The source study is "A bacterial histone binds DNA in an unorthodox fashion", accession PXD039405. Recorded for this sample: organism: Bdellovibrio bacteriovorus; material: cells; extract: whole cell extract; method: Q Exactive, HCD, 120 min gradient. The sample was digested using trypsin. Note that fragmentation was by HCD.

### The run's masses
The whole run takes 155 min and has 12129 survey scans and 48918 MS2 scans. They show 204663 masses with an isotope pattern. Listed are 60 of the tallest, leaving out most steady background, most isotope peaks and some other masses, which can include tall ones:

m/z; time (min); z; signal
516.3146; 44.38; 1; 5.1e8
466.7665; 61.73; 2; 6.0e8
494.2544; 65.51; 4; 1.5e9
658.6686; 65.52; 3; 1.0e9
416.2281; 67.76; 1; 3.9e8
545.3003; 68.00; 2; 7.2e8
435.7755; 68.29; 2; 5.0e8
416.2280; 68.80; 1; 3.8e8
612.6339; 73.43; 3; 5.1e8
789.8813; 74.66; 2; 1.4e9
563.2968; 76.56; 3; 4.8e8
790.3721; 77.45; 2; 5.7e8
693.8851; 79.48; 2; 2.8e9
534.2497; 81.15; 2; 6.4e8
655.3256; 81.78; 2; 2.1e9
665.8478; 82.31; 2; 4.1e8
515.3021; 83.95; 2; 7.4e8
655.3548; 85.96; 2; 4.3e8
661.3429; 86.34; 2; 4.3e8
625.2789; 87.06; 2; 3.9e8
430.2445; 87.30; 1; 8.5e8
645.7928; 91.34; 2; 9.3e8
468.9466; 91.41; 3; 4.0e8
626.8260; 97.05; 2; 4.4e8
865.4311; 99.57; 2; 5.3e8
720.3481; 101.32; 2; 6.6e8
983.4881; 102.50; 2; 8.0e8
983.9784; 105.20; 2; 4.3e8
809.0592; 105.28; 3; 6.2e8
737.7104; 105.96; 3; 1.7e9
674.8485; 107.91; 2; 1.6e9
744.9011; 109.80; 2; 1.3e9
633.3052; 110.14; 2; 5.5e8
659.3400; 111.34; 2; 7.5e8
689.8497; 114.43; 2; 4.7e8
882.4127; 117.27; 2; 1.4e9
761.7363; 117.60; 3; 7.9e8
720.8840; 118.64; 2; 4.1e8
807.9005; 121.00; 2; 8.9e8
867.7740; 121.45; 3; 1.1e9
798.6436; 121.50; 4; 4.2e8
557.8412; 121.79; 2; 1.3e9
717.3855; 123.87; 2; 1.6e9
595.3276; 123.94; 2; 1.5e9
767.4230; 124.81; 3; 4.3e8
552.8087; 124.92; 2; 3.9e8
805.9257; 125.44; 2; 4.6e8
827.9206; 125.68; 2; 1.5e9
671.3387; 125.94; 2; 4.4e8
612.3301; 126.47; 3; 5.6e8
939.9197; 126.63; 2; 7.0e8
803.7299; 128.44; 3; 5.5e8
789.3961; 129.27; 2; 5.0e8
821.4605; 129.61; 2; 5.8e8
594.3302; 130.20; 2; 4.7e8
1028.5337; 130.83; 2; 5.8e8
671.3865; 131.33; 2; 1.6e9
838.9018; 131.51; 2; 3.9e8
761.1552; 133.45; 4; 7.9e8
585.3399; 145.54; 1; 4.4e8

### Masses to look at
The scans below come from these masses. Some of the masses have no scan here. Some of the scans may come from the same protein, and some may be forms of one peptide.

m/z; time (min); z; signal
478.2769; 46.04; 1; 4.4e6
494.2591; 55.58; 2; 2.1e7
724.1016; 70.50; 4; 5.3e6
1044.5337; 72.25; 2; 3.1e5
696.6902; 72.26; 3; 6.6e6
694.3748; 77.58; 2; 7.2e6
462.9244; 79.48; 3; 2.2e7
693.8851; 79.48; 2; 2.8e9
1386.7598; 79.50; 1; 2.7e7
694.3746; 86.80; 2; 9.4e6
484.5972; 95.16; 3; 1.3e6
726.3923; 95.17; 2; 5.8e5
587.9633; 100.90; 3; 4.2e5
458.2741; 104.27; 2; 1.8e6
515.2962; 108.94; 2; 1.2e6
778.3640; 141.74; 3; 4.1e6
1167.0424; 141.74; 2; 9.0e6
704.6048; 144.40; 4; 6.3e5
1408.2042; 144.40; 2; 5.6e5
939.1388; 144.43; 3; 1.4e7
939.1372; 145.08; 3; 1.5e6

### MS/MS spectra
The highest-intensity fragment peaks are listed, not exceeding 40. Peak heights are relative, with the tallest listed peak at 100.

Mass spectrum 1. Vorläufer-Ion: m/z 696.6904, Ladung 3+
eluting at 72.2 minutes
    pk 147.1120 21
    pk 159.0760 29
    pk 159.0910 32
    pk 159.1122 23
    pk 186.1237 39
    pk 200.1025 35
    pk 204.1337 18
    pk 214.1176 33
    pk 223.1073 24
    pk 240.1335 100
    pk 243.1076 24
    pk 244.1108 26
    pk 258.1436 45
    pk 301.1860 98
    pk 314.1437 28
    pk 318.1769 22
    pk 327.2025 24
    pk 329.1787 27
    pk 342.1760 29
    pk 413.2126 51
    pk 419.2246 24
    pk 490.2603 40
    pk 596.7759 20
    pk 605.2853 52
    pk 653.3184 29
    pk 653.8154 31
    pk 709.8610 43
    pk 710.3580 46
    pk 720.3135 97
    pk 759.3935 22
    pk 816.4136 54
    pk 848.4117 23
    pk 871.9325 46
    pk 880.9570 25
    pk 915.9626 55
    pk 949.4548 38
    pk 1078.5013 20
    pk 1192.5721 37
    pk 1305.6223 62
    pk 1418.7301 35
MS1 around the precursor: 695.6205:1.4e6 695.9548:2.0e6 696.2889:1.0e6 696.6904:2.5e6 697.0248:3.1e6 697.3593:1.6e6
Fragment annotation: 147.1120 -> y1+ +K; 318.1769 -> y3+ +GN; 419.2246 -> y4+ +T; 490.2603 -> y5+ +A; 605.2853 -> y6+ +D; 720.3135 -> y7+ +D; 848.4117 -> y8+ +K; 949.4548 -> y9+ +T; 1078.5013 -> y10+ +E; 596.7759 -> y11++ +N; 1305.6223 -> y12+ +L; 653.3184 -> y12++; 1418.7301 -> y13+ +I; 709.8610 -> y13++; 759.3935 -> y14++ +V; 816.4136 -> y15++ +N; 915.9626 -> y17++ +AQ; 159.0760 -> b2+ +AS; 258.1436 -> b3+ +V; 329.1787 -> b4+ +A; 871.9325 -> y16-NH3++; 240.1335 -> b3-H2O+; 301.1860 -> a4+; 186.1237 -> int NV-CO; 200.1025 -> int AQ; 214.1176 -> int NV; 243.1076 -> int QN; 314.1437 -> int AQN; 327.2025 -> int NVI; 342.1760 -> int QNV; 413.2126 -> int VAQN; 653.8154 -> y12++ isotope; 710.3580 -> y13++ isotope
Leading candidate: ASVAQNVILNETKDDATGNK
Est. probability: 0.98
From: Major outer membrane protein (Bd0427, Q6MQN4)

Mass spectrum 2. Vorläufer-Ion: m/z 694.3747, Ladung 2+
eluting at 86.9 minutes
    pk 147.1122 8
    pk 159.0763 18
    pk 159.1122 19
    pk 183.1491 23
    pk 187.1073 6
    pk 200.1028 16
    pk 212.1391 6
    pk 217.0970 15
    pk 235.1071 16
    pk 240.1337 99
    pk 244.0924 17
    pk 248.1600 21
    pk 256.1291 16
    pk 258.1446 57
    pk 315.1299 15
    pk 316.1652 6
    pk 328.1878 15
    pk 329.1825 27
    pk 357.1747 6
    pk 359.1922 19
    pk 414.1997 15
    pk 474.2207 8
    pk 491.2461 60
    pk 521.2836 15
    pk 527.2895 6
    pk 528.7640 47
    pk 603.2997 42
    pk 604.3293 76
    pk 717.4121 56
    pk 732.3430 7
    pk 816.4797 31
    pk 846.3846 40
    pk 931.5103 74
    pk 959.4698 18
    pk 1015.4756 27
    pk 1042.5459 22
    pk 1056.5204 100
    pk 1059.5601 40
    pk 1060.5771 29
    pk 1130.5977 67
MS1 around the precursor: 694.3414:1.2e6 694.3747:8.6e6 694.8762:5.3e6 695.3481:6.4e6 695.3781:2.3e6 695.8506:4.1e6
Against scan 1, this peptide measures about 700.31 Da lighter. The peaks in common include that scan's b2+, b3+, b4+ and y1+.
Fragment annotation: 147.1122 -> y1+ +K; 248.1600 -> y2+ +T; 491.2461 -> y4+ +NE; 604.3293 -> y5+ +L; 717.4121 -> y6+ +I; 816.4797 -> y7+ +V; 931.5103 -> y8+ +N(deam); 1059.5601 -> y9+ +Q; 1130.5977 -> y10+ +A; 159.0763 -> b2+ +AS; 258.1446 -> b3+ +V; 329.1825 -> b4+ +A; 359.1922 -> y3-H2O+; 474.2207 -> y4-NH3+; 1042.5459 -> y9-NH3+; 521.2836 -> y9-H2O++; 240.1337 -> b3-H2O+; 159.1122 -> int SV-CO; 187.1073 -> int SV; 200.1028 -> int AQ; 244.0924 -> int QN(deam); 315.1299 -> int AQN(deam); 328.1878 -> int N(deam)VI; 357.1747 -> int LNE; 414.1997 -> int VAQN(deam)
Leading candidate: ASVAQN(deam)VILNETK
Est. probability: 0.99
From: Major outer membrane protein (Bd0427, Q6MQN4)

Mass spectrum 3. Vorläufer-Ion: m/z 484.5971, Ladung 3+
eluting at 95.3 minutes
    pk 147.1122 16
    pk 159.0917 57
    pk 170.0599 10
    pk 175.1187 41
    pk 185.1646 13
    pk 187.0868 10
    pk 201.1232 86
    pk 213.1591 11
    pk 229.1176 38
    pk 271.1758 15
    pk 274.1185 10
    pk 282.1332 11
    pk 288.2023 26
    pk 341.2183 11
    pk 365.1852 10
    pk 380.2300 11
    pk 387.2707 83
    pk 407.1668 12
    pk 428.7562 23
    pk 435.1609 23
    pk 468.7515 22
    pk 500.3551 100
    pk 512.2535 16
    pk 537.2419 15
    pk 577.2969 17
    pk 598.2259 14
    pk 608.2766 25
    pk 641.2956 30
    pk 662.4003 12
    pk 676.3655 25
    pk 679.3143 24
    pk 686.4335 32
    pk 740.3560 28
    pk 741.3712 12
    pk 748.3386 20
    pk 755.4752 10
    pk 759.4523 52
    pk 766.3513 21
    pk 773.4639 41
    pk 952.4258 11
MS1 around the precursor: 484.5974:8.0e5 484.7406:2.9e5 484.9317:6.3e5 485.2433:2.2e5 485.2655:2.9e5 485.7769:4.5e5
Fragment annotation: 175.1187 -> y1+ +R; 288.2023 -> y2+ +L; 387.2707 -> y3+ +V; 500.3551 -> y4+ +L; 686.4335 -> y5+ +W; 773.4639 -> y6+ +S; 537.2419 -> b5+; 608.2766 -> b6+ +A; 679.3143 -> b7+ +A; 766.3513 -> b8+ +S; 952.4258 -> b9+ +W; 271.1758 -> y2-NH3+; 748.3386 -> b8-H2O+; 185.1646 -> int LV-CO; 201.1232 -> int VE-CO; 213.1591 -> int LV; 229.1176 -> int VE; 274.1185 -> int SW; 159.0917 -> immonium W
Leading candidate: GVEHNAASWLVLR
Est. probability: 0.99
From: Major outer membrane protein (Bd0427, Q6MQN4)

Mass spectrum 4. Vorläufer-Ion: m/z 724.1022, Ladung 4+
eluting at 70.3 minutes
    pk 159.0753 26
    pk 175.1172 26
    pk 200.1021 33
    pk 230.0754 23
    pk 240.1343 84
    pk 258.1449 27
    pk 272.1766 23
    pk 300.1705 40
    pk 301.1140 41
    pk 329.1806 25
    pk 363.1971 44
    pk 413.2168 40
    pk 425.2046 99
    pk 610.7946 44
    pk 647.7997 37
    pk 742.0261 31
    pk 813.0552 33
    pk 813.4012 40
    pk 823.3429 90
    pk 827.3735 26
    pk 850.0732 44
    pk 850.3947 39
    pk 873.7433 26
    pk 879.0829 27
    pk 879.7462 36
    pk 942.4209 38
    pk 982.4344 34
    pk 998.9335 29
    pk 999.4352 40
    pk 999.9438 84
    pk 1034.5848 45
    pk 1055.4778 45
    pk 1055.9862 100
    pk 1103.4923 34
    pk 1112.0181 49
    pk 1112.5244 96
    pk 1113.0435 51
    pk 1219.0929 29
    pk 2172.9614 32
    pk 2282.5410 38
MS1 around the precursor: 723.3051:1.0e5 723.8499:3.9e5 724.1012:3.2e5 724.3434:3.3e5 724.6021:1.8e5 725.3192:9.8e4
Fragment annotation: 175.1172 -> y1+ +R; 363.1971 -> y3+ +ST; 823.3429 -> y7+; 647.7997 -> y12++; 998.9335 -> y18++; 1055.4778 -> y19++ +L; 1112.0181 -> y20++ +I; 879.0829 -> y24+++; 159.0753 -> b2+ +AS; 258.1449 -> b3+ +V; 329.1806 -> b4+ +A; 240.1343 -> b3-H2O+; 999.4352 -> y18++ isotope; 999.9438 -> y18++ 2nd isotope; 1055.9862 -> y19++ isotope; 1112.5244 -> y20++ isotope
Leading candidate: ASVAQNVILNETKDDATGNKTDEDSTR picked at isotope +1
Est. probability: 0.90
From: Major outer membrane protein (Bd0427, Q6MQN4)

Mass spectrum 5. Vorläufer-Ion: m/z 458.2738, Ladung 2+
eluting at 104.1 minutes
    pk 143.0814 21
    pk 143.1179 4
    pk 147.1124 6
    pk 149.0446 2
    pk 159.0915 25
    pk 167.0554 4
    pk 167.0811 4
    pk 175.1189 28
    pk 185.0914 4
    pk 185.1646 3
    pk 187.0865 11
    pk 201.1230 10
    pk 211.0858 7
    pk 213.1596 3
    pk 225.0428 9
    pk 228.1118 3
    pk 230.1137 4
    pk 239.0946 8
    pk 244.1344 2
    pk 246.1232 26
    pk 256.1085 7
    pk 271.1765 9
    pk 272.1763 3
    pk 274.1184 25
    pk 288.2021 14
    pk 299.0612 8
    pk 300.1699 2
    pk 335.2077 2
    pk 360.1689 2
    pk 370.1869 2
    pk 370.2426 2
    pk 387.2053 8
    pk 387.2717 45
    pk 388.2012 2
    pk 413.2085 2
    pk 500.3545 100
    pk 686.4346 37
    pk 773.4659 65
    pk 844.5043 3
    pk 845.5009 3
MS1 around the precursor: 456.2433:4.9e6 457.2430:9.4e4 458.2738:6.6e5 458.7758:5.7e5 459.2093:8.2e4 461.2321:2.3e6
Compared with scan 3, this peptide measures about 536.24 Da lighter. Shared peaks include scan 3's y1+, y2+, y3+, y4+, y5+ and y6+. Moved by the same mass: scan 3's b7+ to 143.0814 (b2+ here), b8+ to 230.1137 (b3+ here).
Fragment annotation: 175.1189 -> y1+ +R; 288.2021 -> y2+ +L; 387.2717 -> y3+ +V; 500.3545 -> y4+ +L; 686.4346 -> y5+ +W; 773.4659 -> y6+ +S; 844.5043 -> y7+ +A; 143.0814 -> b2+ +AA; 230.1137 -> b3+ +S; 271.1765 -> y2-NH3+; 370.2426 -> y3-NH3+; 335.2077 -> y5-NH3++; 185.1646 -> int LV-CO; 213.1596 -> int LV; 246.1232 -> int SW-CO; 256.1085 -> int SW-H2O; 272.1763 -> int WL-CO; 274.1184 -> int SW; 300.1699 -> int WL; 387.2053 -> int SWL; 159.0915 -> immonium W; 845.5009 -> y7+ isotope
Leading candidate: AASWLVLR
Est. probability: 0.99
From: Major outer membrane protein (Bd0427, Q6MQN4)

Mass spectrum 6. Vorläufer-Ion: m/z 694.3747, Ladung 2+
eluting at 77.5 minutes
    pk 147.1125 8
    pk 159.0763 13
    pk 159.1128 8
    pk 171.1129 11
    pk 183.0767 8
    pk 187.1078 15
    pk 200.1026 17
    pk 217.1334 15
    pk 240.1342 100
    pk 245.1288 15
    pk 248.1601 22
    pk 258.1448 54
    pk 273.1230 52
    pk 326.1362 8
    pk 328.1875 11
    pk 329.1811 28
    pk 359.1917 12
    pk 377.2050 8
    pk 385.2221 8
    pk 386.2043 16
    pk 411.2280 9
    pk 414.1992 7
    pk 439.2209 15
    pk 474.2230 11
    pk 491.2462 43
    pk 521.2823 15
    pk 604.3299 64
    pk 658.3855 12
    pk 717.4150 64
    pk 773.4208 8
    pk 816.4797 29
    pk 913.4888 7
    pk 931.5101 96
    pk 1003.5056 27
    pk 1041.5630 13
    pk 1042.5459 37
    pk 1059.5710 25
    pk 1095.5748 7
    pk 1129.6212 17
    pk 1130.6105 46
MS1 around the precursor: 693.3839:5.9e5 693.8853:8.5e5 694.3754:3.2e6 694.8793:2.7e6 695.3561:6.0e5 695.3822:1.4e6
Same precursor as scan 2, but 9 min earlier. Recurring here: scan 2's y2+, y4+, y5+, y6+, y7+, y8+, y9+ and y10+.
Fragment annotation: 147.1125 -> y1+ +K; 248.1601 -> y2+ +T; 377.2050 -> y3+ +E; 491.2462 -> y4+ +N; 604.3299 -> y5+ +L; 717.4150 -> y6+ +I; 816.4797 -> y7+ +V; 931.5101 -> y8+ +N(deam); 1059.5710 -> y9+ +Q; 1130.6105 -> y10+ +A; 159.0763 -> b2+ +AS; 258.1448 -> b3+ +V; 329.1811 -> b4+ +A; 359.1917 -> y3-H2O+; 474.2230 -> y4-NH3+; 1041.5630 -> y9-H2O+; 1042.5459 -> y9-NH3+; 521.2823 -> y9-H2O++; 240.1342 -> b3-H2O+; 159.1128 -> int SV-CO; 171.1129 -> int VA; 187.1078 -> int SV; 200.1026 -> int AQ; 328.1875 -> int N(deam)VI; 386.2043 -> int SVAQ; 414.1992 -> int VAQN(deam)
Leading candidate: ASVAQN(deam)VILNETK
Est. probability: 0.99
From: Major outer membrane protein (Bd0427, Q6MQN4)

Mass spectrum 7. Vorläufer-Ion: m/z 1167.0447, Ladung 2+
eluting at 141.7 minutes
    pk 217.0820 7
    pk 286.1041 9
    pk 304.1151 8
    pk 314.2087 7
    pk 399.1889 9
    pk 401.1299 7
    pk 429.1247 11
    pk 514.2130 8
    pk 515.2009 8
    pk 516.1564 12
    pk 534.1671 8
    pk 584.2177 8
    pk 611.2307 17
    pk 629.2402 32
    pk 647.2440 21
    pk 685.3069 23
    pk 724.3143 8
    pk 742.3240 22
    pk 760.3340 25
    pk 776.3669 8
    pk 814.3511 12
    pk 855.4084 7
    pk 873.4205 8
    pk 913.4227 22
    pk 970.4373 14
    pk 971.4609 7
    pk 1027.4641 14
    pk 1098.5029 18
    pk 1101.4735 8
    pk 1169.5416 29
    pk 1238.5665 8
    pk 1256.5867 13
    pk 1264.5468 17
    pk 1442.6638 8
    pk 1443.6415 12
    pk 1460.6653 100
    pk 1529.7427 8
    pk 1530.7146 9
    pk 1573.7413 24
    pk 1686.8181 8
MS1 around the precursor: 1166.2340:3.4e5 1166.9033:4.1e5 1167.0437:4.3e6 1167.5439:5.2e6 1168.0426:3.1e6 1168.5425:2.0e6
Fragment annotation: 685.3069 -> y6+; 814.3511 -> y7+ +E; 913.4227 -> y8+ +V; 970.4373 -> y9+ +G; 1101.4735 -> y10+ +M; 1264.5468 -> y11+ +Y; 1460.6653 -> y13+ +PV; 1573.7413 -> y14+ +L; 1686.8181 -> y15+ +L; 534.1671 -> b5+; 647.2440 -> b6+ +L; 760.3340 -> b7+ +L; 873.4205 -> b8+ +L; 1442.6638 -> y13-H2O+; 1443.6415 -> y13-NH3+; 429.1247 -> b4-H2O+; 516.1564 -> b5-H2O+; 629.2402 -> b6-H2O+; 742.3240 -> b7-H2O+; 855.4084 -> b8-H2O+; 217.0820 -> int SE; 286.1041 -> int SES-H2O; 304.1151 -> int SES; 314.2087 -> int SLL
Leading candidate: DDSESLLLPVYMGVEHNAASW
Est. probability: 0.99
From: Major outer membrane protein (Bd0427, Q6MQN4)

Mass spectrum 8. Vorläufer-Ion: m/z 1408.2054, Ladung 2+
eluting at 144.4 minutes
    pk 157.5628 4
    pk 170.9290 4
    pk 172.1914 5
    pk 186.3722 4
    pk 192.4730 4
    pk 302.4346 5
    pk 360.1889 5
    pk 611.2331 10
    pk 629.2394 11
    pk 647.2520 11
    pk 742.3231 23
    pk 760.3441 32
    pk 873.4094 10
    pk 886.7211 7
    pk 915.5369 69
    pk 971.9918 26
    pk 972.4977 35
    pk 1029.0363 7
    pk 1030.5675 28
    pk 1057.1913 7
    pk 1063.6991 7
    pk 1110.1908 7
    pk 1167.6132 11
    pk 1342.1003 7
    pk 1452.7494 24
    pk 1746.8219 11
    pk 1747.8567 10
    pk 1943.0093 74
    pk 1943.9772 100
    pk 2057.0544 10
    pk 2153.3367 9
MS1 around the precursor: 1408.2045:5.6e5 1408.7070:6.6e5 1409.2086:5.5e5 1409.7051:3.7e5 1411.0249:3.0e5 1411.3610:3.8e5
Relative to scan 7, this peptide measures about 482.32 Da heavier. Shared peaks include scan 7's b6+, b7+ and b8+. Moved by the same mass: scan 7's y6+ to 1167.6132 (y10+ here), y9+ to 1452.7494 (y13+ here), y13+ to 1943.0093 (y17+ here).
Fragment annotation: 915.5369 -> y8+; 1030.5675 -> y9+ +N(deam); 1167.6132 -> y10+ +H; 1452.7494 -> y13+ +GVE; 1943.0093 -> y17+; 971.9918 -> y17++; 647.2520 -> b6+; 760.3441 -> b7+ +L; 873.4094 -> b8+ +L; 629.2394 -> b6-H2O+; 742.3231 -> b7-H2O+; 360.1889 -> int PVY; 972.4977 -> y17++ isotope
Leading candidate: DDSESLLLPVYMGVEHN(deam)AASWLVLR
Est. probability: 0.90
From: Major outer membrane protein (Bd0427, Q6MQN4)

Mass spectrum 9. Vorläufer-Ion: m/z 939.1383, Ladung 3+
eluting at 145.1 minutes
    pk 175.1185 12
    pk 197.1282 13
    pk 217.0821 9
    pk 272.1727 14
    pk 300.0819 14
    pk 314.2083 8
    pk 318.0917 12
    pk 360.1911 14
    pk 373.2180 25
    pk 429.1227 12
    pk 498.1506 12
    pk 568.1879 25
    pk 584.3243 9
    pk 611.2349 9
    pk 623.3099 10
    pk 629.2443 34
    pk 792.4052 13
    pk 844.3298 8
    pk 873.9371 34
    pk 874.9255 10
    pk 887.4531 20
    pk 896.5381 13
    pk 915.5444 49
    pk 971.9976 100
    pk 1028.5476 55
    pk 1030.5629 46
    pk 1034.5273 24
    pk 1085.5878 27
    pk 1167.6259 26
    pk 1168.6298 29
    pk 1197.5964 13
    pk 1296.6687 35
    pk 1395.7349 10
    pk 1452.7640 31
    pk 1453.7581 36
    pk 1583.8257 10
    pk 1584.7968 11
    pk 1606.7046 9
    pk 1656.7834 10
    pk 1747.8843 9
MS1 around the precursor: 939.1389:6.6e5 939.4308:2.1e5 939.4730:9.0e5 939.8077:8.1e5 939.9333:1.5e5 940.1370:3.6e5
Same neutral mass as scan 8, in a different charge state. Shared peaks include that scan's y8+, y9+, y10+, y13+ and y17++.
Fragment annotation: 175.1185 -> y1+ +R; 915.5444 -> y8+; 1030.5629 -> y9+ +N(deam); 1167.6259 -> y10+ +H; 584.3243 -> y10++; 1296.6687 -> y11+ +E; 1395.7349 -> y12+ +V; 1452.7640 -> y13+ +G; 1583.8257 -> y14+ +M; 792.4052 -> y14++; 873.9371 -> y15++ +Y; 971.9976 -> y17++ +PV; 1028.5476 -> y18++ +L; 318.0917 -> b3+ +DDS; 300.0819 -> b3-H2O+; 429.1227 -> b4-H2O+; 629.2443 -> b6-H2O+; 197.1282 -> int PV; 217.0821 -> int SE; 314.2083 -> int SLL; 360.1911 -> int PVY; 1168.6298 -> y10+ isotope; 1453.7581 -> y13+ isotope
Leading candidate: DDSESLLLPVYMGVEHN(deam)AASWLVLR
Est. probability: 0.99
From: Major outer membrane protein (Bd0427, Q6MQN4)

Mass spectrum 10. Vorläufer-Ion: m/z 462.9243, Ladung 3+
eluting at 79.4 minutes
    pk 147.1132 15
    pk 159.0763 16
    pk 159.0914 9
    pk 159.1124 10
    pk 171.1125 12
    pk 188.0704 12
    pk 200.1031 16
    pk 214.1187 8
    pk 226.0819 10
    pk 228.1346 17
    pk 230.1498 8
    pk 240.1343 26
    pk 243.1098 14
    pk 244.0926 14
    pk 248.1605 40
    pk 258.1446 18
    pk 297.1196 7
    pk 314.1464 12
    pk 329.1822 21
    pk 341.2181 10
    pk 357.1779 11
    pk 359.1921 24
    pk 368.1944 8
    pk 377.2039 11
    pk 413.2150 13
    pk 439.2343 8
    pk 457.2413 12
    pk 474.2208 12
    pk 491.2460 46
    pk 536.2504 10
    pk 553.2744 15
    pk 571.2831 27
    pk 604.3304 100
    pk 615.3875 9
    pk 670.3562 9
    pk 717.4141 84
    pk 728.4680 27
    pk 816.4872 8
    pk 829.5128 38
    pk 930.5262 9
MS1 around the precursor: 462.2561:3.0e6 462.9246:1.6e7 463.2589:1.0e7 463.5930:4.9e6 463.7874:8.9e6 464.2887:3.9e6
Against scan 2, this peptide measures about 0.98 Da lighter. Shared peaks include scan 2's b3+, b4+, y1+, y2+, y4+, y5+, y6+ and y7+. Moved by the same mass: scan 2's y8+ to 930.5262.
Fragment annotation: 147.1132 -> y1+ +K; 248.1605 -> y2+ +T; 377.2039 -> y3+ +E; 491.2460 -> y4+ +N; 604.3304 -> y5+ +L; 717.4141 -> y6+ +I; 816.4872 -> y7+ +V; 930.5262 -> y8+ +N; 159.0763 -> b2+ +AS; 258.1446 -> b3+ +V; 329.1822 -> b4+ +A; 457.2413 -> b5+ +Q; 571.2831 -> b6+ +N; 670.3562 -> b7+ +V; 359.1921 -> y3-H2O+; 474.2208 -> y4-NH3+; 240.1343 -> b3-H2O+; 439.2343 -> b5-H2O+; 553.2744 -> b6-H2O+; 230.1498 -> a3+; 171.1125 -> int VA; 200.1031 -> int AQ; 214.1187 -> int NV; 226.0819 -> int NE-H2O; 228.1346 -> int LN; 243.1098 -> int QN; 244.0926 -> int NE; 314.1464 -> int AQN; 341.2181 -> int ILN; 357.1779 -> int LNE; 413.2150 -> int VAQN
Leading candidate: ASVAQNVILNETK
Est. probability: 0.99
From: Major outer membrane protein (Bd0427, Q6MQN4)

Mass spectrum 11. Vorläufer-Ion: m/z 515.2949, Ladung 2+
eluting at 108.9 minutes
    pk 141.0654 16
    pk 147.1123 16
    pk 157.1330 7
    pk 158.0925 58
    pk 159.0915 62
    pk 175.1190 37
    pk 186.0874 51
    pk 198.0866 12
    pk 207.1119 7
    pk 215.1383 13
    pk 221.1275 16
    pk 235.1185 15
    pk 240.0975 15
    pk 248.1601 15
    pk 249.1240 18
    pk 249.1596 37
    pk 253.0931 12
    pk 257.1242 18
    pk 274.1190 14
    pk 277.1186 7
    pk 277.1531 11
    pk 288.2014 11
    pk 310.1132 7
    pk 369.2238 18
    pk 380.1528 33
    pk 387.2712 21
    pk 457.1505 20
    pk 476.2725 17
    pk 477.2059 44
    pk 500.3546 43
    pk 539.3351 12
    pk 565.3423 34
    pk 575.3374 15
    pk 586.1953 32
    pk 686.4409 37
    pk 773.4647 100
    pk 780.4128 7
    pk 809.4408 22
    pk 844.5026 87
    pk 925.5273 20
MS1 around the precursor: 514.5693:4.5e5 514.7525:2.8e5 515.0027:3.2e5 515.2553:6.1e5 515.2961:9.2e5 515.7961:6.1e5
Relative to scan 5, this peptide measures about 114.04 Da heavier. Shared peaks include that scan's y1+, y2+, y3+, y4+, y5+, y6+ and y7+. Moved by the same mass: that scan's b2+ to 257.1242 (b3+ here).
Fragment annotation: 175.1190 -> y1+ +R; 288.2014 -> y2+ +L; 387.2712 -> y3+ +V; 500.3546 -> y4+ +L; 686.4409 -> y5+ +W; 773.4647 -> y6+ +S; 844.5026 -> y7+ +A; 186.0874 -> b2+ +NA; 257.1242 -> b3+ +A; 240.0975 -> b3-NH3+; 158.0925 -> a2+; 274.1190 -> int SW; 159.0915 -> immonium W
Leading candidate: NAASWLVLR
Est. probability: 0.99
From: Major outer membrane protein (Bd0427, Q6MQN4)

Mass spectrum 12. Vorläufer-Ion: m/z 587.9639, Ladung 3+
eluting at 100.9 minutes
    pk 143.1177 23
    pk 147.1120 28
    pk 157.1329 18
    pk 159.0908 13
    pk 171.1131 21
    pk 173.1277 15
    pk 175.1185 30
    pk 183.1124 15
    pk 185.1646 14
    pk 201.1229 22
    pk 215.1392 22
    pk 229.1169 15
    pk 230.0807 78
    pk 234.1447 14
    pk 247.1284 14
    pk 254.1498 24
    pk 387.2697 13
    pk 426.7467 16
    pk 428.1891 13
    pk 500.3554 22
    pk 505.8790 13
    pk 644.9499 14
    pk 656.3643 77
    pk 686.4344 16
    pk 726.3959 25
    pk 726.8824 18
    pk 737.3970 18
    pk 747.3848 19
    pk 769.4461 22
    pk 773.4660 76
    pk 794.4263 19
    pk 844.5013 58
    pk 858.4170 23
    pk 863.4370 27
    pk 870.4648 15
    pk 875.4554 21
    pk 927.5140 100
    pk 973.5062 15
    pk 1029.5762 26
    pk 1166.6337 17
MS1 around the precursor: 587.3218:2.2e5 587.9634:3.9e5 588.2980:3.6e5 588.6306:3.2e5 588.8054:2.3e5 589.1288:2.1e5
Compared with scan 3, this peptide measures about 310.10 Da heavier. Recurring here: scan 3's y1+, y3+, y4+, y5+ and y6+.
Fragment annotation: 175.1185 -> y1+ +R; 387.2697 -> y3+ +VL; 500.3554 -> y4+ +L; 686.4344 -> y5+ +W; 773.4660 -> y6+ +S; 844.5013 -> y7+ +A; 1029.5762 -> y9+ +NA; 1166.6337 -> y10+ +H; 726.3959 -> y13++ +GVE; 159.0908 -> immonium W
Leading candidate: YM(ox)GVEHNAASWLVLR
Est. probability: 0.99
From: Major outer membrane protein (Bd0427, Q6MQN4)

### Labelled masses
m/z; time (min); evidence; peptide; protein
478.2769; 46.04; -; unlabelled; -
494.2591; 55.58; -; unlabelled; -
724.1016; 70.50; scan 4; ASVAQNVILNETKDDATGNKTDEDSTR picked at isotope +1; Major outer membrane protein (Q6MQN4)
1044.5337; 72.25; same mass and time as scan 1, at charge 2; ASVAQNVILNETKDDATGNK; Major outer membrane protein (Q6MQN4)
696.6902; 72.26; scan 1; ASVAQNVILNETKDDATGNK; Major outer membrane protein (Q6MQN4)
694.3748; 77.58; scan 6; ASVAQN(deam)VILNETK; Major outer membrane protein (Q6MQN4)
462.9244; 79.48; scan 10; ASVAQNVILNETK; Major outer membrane protein (Q6MQN4)
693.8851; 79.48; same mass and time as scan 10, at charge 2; ASVAQNVILNETK; Major outer membrane protein (Q6MQN4)
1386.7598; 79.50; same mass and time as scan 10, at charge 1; ASVAQNVILNETK; Major outer membrane protein (Q6MQN4)
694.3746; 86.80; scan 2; ASVAQN(deam)VILNETK; Major outer membrane protein (Q6MQN4)
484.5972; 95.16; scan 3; GVEHNAASWLVLR; Major outer membrane protein (Q6MQN4)
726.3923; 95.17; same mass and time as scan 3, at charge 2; GVEHNAASWLVLR; Major outer membrane protein (Q6MQN4)
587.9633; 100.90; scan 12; YM(ox)GVEHNAASWLVLR; Major outer membrane protein (Q6MQN4)
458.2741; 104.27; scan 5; AASWLVLR; Major outer membrane protein (Q6MQN4)
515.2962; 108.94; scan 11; NAASWLVLR; Major outer membrane protein (Q6MQN4)
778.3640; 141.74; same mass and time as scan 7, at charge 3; DDSESLLLPVYMGVEHNAASW; Major outer membrane protein (Q6MQN4)
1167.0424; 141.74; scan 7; DDSESLLLPVYMGVEHNAASW; Major outer membrane protein (Q6MQN4)
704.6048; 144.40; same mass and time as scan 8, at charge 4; DDSESLLLPVYMGVEHN(deam)AASWLVLR; Major outer membrane protein (Q6MQN4)
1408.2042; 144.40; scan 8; DDSESLLLPVYMGVEHN(deam)AASWLVLR; Major outer membrane protein (Q6MQN4)
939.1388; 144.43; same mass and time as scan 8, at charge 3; DDSESLLLPVYMGVEHN(deam)AASWLVLR; Major outer membrane protein (Q6MQN4)
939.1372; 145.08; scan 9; DDSESLLLPVYMGVEHN(deam)AASWLVLR; Major outer membrane protein (Q6MQN4)

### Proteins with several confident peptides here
- Scans 1, 2, 3, 4, 5, 6, 7, 8, 9, 10, 11 and 12: 9 peptides of Major outer membrane protein (Bd0427, Q6MQN4). These scans cover residues 261-312 of its 353 residues.